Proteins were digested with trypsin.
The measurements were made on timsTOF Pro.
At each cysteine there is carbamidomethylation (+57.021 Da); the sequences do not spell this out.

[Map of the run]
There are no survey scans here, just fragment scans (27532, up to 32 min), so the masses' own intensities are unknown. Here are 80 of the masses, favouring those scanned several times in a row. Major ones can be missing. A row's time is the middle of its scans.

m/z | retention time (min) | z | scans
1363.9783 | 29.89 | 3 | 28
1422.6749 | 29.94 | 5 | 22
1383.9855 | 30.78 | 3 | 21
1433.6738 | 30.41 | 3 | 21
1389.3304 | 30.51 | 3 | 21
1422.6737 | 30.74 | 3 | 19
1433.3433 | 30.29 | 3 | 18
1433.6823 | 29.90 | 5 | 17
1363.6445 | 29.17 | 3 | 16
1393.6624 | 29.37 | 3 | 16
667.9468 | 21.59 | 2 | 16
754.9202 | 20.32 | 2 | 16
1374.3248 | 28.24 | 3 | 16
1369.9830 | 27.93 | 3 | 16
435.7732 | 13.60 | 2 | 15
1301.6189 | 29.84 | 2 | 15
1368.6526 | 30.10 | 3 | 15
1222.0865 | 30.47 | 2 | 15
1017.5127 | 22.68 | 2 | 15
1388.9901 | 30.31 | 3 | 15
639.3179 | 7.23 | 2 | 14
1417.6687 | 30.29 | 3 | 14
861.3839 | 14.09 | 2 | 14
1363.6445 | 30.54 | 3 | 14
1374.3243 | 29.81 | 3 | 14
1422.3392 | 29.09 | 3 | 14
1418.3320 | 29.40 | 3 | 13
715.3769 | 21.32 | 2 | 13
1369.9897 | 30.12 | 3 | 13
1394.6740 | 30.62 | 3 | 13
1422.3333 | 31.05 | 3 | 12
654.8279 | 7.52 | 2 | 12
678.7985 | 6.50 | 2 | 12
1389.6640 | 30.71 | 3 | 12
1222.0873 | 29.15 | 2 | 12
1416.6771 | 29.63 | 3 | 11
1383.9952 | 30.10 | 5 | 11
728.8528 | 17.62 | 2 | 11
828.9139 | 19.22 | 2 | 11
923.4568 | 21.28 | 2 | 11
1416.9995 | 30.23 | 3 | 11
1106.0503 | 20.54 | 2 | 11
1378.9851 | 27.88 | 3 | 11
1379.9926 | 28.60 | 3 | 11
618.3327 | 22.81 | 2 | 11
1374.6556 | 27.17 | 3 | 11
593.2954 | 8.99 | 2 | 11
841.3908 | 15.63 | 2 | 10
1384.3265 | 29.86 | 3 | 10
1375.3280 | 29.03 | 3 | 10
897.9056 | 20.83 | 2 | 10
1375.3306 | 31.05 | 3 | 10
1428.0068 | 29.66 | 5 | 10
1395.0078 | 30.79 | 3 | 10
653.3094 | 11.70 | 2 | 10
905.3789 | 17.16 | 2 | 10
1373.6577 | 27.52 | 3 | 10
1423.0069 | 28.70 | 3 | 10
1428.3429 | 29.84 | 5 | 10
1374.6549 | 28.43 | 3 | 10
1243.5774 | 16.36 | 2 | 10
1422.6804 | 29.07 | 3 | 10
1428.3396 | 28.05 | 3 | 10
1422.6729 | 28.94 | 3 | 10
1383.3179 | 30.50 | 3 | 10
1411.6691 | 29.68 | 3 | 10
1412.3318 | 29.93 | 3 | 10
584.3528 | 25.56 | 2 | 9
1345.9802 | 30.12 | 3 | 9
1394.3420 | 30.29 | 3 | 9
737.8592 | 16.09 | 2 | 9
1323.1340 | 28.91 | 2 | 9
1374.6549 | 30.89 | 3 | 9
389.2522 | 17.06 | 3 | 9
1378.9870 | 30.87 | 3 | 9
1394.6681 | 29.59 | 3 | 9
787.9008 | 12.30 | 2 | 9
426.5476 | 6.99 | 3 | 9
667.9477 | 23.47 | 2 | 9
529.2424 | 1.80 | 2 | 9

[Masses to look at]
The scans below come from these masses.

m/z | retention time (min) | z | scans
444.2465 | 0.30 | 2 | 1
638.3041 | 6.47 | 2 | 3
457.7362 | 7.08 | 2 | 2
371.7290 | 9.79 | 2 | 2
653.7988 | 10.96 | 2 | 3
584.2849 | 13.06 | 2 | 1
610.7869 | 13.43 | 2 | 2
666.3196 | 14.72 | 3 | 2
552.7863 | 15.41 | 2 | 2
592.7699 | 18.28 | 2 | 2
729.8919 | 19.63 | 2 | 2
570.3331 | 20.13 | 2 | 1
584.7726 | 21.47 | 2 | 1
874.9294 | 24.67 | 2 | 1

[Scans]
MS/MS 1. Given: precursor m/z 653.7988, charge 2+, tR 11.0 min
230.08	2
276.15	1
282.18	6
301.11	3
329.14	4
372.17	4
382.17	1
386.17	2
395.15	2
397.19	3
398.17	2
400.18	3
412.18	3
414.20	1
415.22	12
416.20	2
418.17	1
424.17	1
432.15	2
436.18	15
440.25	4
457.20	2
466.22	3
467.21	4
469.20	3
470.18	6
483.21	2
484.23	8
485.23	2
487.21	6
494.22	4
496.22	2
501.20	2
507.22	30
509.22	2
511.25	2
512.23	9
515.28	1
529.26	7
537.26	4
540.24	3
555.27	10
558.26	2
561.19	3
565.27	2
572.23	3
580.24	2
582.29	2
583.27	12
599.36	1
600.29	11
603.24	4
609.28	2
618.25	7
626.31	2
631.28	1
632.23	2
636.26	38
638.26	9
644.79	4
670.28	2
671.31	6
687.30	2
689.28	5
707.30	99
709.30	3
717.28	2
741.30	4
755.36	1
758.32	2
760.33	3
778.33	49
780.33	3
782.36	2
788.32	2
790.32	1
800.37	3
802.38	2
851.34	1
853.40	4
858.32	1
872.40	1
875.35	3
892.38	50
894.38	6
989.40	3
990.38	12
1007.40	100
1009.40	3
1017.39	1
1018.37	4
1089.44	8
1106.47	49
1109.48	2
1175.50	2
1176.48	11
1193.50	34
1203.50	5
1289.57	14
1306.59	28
Assigned peaks:
y9: 1007.40
y6: 707.30
y8: 892.38
y10: 1106.47
y7: 778.33
y5: 636.26
y11: 1193.50
y4: 507.22
prec: 1306.59
y3: 436.18
b6-NH3: 583.27
y9-NH3: 990.38
b4: 415.22
b6: 600.29
y11-NH3: 1176.48
b5-NH3: 512.23
y10-NH3: 1089.44
b5: 529.26
y5-H2O: 618.25
b3-H2O: 282.18
y6-H2O: 689.28
b9-H2O: 853.40
int(VDN): 329.14
prec-H2O^2: 644.79
y8-NH3: 875.35
b8: 800.37
y9-H2O: 989.40
int(VDNA): 400.18
y7-H2O: 760.33
b5-H2O: 511.25
int(AEAC): 432.15
b6-H2O: 582.29
int(DN): 230.08
y11-H2O: 1175.50
b8-H2O: 782.36
y3-H2O: 418.17
y2: 276.15
Peptide: LSVDNAAEACEK (confidence 99%)

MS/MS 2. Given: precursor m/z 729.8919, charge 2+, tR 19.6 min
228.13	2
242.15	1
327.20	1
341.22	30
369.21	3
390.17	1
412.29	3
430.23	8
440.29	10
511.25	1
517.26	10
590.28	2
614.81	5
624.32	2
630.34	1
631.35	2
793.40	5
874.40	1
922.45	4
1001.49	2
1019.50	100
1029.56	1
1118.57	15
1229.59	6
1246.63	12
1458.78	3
Assigned peaks:
y9: 1019.50
b3: 341.22
y10: 1118.57
y11: 1246.63
b4: 440.29
y5: 517.26
y4: 430.23
y11-NH3: 1229.59
y7: 793.40
y11-H2O^2: 614.81
y8: 922.45
prec: 1458.78
a4: 412.29
y9-H2O: 1001.49
int(QV): 228.13
int(PEYLS): 590.28
y6: 630.34
int(PEY): 390.17
int(IQ): 242.15
b9: 1029.56
Peptide: VIQVPEYLSPGEK (confidence 99%)

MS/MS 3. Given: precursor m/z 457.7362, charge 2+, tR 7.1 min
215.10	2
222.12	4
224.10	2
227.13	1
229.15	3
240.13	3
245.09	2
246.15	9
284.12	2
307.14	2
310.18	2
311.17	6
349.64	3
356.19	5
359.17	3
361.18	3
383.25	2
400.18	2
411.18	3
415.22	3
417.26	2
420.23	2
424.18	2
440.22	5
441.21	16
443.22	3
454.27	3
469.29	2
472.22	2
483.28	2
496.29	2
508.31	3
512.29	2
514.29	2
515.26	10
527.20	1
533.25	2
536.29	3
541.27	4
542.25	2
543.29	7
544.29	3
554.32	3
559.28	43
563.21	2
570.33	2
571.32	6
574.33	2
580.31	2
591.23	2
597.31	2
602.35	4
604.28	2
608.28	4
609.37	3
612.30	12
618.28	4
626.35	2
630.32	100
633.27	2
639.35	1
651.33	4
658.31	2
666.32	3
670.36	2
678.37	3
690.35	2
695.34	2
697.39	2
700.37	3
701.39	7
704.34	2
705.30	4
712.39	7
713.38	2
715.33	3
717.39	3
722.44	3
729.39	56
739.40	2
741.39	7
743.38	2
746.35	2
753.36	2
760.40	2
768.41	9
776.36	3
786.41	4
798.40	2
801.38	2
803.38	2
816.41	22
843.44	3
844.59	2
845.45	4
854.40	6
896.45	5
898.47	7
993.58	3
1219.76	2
Assigned peaks:
y6: 630.32
y7: 729.39
y5: 559.28
y4-NH3: 441.21
y6-H2O: 612.30
y2: 246.15
b5-NH3: 440.22
b4: 356.19
y5-H2O: 541.27
y8: 843.44
y3: 361.18
y6-NH3^2: 307.14
y5-NH3: 542.25
int(PDA): 284.12
Peptide: ANVATPDAR (confidence 99%)

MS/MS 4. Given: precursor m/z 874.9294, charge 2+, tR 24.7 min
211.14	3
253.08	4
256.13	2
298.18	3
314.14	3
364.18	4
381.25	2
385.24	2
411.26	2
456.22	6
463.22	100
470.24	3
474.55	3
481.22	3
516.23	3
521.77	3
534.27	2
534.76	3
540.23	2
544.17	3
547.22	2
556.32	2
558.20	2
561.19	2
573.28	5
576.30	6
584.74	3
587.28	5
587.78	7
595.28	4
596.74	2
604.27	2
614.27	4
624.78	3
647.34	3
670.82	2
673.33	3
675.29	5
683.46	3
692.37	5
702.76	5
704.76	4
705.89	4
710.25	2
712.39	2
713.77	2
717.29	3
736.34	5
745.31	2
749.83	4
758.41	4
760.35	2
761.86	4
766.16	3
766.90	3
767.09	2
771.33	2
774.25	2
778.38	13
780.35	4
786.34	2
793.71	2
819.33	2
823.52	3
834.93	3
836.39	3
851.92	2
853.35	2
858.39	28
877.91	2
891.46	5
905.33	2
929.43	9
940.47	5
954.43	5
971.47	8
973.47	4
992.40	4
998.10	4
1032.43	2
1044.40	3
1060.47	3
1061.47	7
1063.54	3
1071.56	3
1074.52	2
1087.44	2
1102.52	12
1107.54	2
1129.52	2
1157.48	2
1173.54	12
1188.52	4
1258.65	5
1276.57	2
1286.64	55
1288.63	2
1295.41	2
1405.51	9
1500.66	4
Assigned peaks:
y4: 463.22
b12: 1286.64
b8: 858.39
y7: 778.38
b10: 1102.52
b11: 1173.54
b9: 971.47
y5: 576.30
b9-NH3: 954.43
y8: 891.46
b11^2: 587.28
y2: 253.08
y14^2: 766.90
y6: 647.34
int(LP): 211.14
b7: 745.31
a10: 1074.52
int(LPIS): 411.26
Peptide: TDGREDAIIMALPISM[+15.9949] (confidence 99%)

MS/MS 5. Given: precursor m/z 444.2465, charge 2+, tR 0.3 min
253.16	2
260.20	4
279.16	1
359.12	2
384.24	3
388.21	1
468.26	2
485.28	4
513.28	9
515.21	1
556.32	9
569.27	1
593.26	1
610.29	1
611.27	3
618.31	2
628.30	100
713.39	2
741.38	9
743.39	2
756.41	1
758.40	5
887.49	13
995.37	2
Assigned peaks:
b5: 628.30
prec: 887.49
b4: 513.28
b6: 741.38
a4: 485.28
y2: 260.20
b3: 384.24
b5-NH3: 611.27
b2-NH3: 253.16
a6: 713.39
y5: 618.31
int(NED): 359.12
y6-H2O: 756.41
b5-H2O: 610.29
Peptide: LRNEDIK (confidence 99%)

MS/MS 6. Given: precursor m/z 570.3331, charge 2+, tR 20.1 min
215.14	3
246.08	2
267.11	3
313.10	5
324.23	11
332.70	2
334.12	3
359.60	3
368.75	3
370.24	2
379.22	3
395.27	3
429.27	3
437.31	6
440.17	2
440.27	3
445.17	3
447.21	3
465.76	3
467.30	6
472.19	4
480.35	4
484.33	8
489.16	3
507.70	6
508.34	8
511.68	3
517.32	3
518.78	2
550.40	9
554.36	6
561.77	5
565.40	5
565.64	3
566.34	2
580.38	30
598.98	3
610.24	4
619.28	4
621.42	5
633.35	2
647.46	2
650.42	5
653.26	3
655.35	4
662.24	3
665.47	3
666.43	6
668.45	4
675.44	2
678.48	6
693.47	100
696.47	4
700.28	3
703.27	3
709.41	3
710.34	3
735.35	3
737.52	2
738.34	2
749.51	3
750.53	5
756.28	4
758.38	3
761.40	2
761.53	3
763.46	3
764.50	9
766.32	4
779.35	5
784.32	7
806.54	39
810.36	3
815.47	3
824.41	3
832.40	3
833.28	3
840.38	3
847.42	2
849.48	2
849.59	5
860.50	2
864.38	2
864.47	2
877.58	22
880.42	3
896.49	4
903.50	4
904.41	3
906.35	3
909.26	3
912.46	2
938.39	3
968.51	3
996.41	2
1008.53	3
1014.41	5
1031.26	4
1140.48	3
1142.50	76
Assigned peaks:
b7: 693.47
b8: 806.54
b6: 580.38
b9: 877.58
int(PLL): 324.23
int(PLLII): 550.40
b5: 467.30
int(PLLI): 437.31
a9: 849.59
b8-NH3^2: 395.27
a7: 665.47
y4: 447.21
y3: 334.12
Peptide: AGKPLLIIAED (confidence 95%)

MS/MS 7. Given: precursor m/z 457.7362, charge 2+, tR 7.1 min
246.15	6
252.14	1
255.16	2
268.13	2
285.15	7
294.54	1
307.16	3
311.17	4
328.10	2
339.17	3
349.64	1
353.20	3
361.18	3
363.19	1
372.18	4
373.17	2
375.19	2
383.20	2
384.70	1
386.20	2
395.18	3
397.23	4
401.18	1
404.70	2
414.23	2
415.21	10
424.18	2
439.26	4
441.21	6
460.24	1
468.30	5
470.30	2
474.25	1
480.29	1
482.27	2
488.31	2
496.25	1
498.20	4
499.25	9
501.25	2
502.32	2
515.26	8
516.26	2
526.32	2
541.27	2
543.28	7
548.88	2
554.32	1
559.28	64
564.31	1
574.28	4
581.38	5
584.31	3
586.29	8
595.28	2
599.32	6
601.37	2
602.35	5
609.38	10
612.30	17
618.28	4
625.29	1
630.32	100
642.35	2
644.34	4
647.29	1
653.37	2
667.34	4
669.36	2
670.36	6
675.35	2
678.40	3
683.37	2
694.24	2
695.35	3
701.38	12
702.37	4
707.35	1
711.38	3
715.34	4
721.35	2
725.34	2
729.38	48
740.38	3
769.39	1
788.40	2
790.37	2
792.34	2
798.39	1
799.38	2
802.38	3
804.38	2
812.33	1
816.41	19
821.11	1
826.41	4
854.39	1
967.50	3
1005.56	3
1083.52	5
The same precursor as scan 3 and at about the same time. Shared peaks include scan 3's y2, y3, y5, y6 and y7.
Assigned peaks:
y6: 630.32
y5: 559.28
y7: 729.38
y6-H2O: 612.30
b3: 285.15
y4-NH3: 441.21
y2: 246.15
y8-NH3: 826.41
b4-NH3: 339.17
y7-H2O: 711.38
y3: 361.18
b3-NH3: 268.13
int(NVAT): 386.20
y5-H2O: 541.27
Peptide: ANVATPDAR (confidence 98%)

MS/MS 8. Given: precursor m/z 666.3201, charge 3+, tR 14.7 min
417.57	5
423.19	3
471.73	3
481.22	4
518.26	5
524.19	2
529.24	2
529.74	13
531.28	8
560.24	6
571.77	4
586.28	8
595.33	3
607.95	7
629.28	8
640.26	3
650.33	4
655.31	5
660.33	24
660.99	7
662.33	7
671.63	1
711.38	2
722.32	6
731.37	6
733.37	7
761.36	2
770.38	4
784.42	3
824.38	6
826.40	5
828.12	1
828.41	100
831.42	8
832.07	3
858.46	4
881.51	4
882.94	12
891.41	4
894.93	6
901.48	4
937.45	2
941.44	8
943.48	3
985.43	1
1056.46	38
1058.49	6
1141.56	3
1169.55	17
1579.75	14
Assigned peaks:
y7: 828.41
b10: 1056.46
y5: 660.33
b11: 1169.55
y14: 1579.75
y16^2: 882.94
b9: 941.44
y10^2: 586.28
y6: 731.37
b8: 826.40
b7: 711.38
Peptide: TMGKPPVDDDIPAEEQVR (confidence 99%)

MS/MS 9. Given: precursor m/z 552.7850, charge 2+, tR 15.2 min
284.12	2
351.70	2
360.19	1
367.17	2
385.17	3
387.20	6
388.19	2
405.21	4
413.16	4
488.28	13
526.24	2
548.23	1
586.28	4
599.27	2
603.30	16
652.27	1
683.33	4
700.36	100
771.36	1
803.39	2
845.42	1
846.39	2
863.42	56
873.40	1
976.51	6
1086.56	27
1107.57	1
Assigned peaks:
y6: 700.36
y7: 863.42
y5: 603.30
y4: 488.28
y8: 976.51
b3-H2O: 387.20
y6-NH3: 683.33
int(PDAE): 413.16
b3: 405.21
y5-NH3: 586.28
b5-H2O: 599.27
y7-NH3: 846.39
b3-NH3: 388.19
y7-H2O: 845.42
Peptide: QLYPDAELR (confidence 99%)

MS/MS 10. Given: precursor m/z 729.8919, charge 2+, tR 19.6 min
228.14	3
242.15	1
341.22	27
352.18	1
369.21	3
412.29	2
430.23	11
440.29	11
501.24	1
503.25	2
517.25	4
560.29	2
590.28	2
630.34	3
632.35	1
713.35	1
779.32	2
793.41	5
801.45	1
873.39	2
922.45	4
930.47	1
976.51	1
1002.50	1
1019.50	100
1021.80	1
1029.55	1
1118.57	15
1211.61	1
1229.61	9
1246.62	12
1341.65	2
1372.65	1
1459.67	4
The same precursor as scan 2 and at about the same time. The peaks in common include that scan's y4, y5, y6, y7, y8, y9, y10 and y11.
Assigned peaks:
y9: 1019.50
b3: 341.22
y10: 1118.57
y11: 1246.62
y4: 430.23
b4: 440.29
y11-NH3: 1229.61
y7: 793.41
y5: 517.25
y8: 922.45
y6: 630.34
int(PEYL): 503.25
int(IQ): 242.15
b9: 1029.55
y9-H2O^2: 501.24
Peptide: VIQVPEYLSPGEK (confidence 99%)

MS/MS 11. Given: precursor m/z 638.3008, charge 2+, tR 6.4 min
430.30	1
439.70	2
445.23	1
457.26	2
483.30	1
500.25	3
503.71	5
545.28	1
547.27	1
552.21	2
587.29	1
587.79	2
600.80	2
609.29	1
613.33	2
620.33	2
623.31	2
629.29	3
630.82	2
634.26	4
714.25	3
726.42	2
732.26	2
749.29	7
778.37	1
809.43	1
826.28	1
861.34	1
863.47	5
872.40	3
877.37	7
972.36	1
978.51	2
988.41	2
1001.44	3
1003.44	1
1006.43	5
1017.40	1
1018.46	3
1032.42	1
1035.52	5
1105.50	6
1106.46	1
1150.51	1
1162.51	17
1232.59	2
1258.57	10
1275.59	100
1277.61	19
Assigned peaks:
prec: 1275.59
y10: 1162.51
y6: 749.29
y7: 877.37
y9: 1105.50
y8: 1006.43
y8^2: 503.71
y5: 634.26
b9: 1001.44
prec-H2O^2: 629.29
b8: 872.40
y8-H2O: 988.41
y6-NH3: 732.26
Peptide: LGVEKDDDEQK (confidence 99%)

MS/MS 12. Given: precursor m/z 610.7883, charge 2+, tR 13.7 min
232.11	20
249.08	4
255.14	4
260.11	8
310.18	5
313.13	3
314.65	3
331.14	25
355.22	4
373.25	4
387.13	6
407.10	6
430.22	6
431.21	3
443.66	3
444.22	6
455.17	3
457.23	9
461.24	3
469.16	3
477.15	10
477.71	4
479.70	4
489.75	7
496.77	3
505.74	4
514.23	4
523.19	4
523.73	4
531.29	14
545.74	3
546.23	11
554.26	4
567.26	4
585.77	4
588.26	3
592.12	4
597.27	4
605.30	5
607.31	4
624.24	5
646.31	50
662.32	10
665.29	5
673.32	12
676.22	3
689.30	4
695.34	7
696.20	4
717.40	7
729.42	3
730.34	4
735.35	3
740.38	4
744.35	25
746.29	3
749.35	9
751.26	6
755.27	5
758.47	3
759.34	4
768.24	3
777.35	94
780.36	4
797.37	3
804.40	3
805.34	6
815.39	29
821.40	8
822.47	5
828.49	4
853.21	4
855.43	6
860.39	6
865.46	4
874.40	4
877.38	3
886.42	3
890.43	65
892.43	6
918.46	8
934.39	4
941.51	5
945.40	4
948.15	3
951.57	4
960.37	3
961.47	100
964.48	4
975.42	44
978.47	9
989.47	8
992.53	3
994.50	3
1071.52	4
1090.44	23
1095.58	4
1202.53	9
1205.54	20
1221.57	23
Assigned peaks:
y9: 961.47
y7: 777.35
y8: 890.43
y6: 646.31
b3: 331.14
a2: 232.11
y5: 531.29
y4-NH3: 457.23
b2: 260.11
b4: 444.22
y7-H2O: 759.34
y6-H2O^2: 314.65
b3-H2O: 313.13
Peptide: CVAIMDGTTPR (confidence 99%)

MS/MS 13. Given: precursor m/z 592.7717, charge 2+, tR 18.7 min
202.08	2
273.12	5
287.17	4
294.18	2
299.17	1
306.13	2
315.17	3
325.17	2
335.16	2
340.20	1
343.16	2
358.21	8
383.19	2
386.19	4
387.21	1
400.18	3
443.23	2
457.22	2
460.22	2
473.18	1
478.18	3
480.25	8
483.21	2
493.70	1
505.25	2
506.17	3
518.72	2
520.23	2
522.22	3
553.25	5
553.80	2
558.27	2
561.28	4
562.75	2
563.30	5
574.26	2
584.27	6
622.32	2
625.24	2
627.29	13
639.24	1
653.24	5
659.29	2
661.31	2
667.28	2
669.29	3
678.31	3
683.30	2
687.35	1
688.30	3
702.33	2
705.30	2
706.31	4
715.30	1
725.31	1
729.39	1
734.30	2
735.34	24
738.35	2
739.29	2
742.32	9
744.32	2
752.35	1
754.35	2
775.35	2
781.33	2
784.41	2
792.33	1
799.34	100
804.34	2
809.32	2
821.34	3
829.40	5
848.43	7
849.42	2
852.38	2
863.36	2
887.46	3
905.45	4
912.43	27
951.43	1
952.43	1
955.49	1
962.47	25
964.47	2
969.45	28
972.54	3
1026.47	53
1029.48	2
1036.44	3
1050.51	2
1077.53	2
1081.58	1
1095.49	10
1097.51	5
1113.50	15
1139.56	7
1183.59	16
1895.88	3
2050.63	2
Assigned peaks:
y6: 799.34
y9: 1026.47
y8: 969.45
y7: 912.43
y9-CH4SO: 962.47
y6-CH4SO: 735.34
y10: 1113.50
y4: 627.29
y10-H2O: 1095.49
y5: 742.32
y3: 480.25
y7-CH4SO: 848.43
prec-NH3^2: 584.27
b4: 273.12
y4-CH4SO: 563.30
y8-CH4SO: 905.45
y6^2: 400.18
int(GDM[+15.9949]W): 506.17
b8: 705.30
y2: 294.18
y6-H2O: 781.33
int(SGG): 202.08
b6: 443.23
y5-NH3: 725.31
y8-NH3: 952.43
y8-H2O: 951.43
Peptide: ASGGLGDM[+15.9949]WFK (confidence 99%)

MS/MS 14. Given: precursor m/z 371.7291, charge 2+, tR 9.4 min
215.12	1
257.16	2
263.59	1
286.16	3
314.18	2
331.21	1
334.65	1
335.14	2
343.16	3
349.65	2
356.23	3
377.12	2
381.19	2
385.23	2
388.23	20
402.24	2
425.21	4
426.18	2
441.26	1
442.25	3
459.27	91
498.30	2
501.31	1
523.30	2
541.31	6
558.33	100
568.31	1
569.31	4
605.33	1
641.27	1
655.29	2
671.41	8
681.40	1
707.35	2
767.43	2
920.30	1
Assigned peaks:
y6: 558.33
y5: 459.27
y4: 388.23
y7: 671.41
y6-NH3: 541.31
y2-NH3: 257.16
y3-NH3: 314.18
y3: 331.21
Peptide: ALVAGGVR (confidence 99%)

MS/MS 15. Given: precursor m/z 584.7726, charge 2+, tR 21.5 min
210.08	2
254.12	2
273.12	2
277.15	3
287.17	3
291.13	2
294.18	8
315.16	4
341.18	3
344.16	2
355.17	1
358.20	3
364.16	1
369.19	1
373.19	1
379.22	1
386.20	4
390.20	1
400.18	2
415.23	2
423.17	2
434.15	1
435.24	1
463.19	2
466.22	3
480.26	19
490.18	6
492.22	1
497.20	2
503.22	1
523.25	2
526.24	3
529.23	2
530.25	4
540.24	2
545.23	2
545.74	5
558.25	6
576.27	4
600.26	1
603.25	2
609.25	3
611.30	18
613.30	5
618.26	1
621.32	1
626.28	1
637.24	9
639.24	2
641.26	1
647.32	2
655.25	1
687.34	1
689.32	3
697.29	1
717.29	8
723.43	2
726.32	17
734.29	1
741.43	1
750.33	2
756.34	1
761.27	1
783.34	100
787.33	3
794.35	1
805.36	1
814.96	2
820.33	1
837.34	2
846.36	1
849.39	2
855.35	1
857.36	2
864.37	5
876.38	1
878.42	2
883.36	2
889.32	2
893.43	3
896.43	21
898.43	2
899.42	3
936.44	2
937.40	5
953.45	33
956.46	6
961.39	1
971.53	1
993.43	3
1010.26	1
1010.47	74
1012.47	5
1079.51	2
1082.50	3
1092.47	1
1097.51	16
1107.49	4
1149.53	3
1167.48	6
Relative to scan 13, this peptide measures about 16.00 Da lighter. The peaks in common include scan 13's b4, y2 and y3. Moved by the same mass: that scan's y4 to 611.30, y5 to 726.32, y6 to 783.34, y7 to 896.43, y8 to 953.45.
Assigned peaks:
y6: 783.34
y9: 1010.47
y8: 953.45
y7: 896.43
y3: 480.26
y4: 611.30
y5: 726.32
y10: 1097.51
y2: 294.18
b7: 558.25
b5: 386.20
prec-NH3^2: 576.27
y2-NH3: 277.15
y9-NH3: 993.43
y7-H2O: 878.42
b9-H2O: 857.36
y10-H2O: 1079.51
b7-H2O: 540.24
b4: 273.12
Peptide: ASGGLGDMWFK (confidence 99%)

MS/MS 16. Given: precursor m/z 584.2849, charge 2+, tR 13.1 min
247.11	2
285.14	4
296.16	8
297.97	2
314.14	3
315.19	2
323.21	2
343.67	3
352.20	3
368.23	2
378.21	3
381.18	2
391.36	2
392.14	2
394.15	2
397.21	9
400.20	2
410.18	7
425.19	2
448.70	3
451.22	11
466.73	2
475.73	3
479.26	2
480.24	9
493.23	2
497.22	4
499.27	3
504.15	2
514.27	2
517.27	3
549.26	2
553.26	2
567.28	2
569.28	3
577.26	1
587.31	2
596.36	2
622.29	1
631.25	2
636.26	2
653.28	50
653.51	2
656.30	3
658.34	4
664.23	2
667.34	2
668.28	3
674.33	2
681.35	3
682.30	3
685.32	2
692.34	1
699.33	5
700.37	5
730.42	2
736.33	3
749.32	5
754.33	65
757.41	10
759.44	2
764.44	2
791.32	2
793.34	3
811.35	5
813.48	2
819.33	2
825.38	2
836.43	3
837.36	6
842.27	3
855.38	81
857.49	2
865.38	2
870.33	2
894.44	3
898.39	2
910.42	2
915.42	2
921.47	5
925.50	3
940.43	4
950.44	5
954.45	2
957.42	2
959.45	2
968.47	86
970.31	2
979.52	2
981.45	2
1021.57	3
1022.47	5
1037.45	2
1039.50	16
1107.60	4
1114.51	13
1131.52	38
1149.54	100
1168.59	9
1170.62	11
Assigned peaks:
y8: 968.47
y7: 855.38
y6: 754.33
y5: 653.28
y9: 1039.50
y3: 451.22
b4-NH3: 397.21
b3-NH3: 296.16
y7-H2O: 837.36
y8-H2O: 950.44
y9-NH3: 1022.47
b7-H2O: 699.33
y6-H2O: 736.33
y8-H2O^2: 475.73
y5-NH3: 636.26
int(DFE): 392.14
Peptide: QALTTSDFER (confidence 99%)

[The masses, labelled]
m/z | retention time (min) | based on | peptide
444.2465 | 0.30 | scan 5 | LRNEDIK
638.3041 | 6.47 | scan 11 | LGVEKDDDEQK
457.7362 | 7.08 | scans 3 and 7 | ANVATPDAR
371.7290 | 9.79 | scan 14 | ALVAGGVR
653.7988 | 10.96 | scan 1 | LSVDNAAEACEK
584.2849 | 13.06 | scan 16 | QALTTSDFER
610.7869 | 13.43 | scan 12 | CVAIMDGTTPR
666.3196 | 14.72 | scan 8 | TMGKPPVDDDIPAEEQVR
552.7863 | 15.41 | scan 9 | QLYPDAELR
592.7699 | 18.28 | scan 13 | ASGGLGDM[+15.9949]WFK
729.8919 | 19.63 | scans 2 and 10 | VIQVPEYLSPGEK
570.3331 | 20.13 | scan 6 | AGKPLLIIAED
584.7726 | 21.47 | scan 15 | ASGGLGDMWFK
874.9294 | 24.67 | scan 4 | TDGREDAIIMALPISM[+15.9949]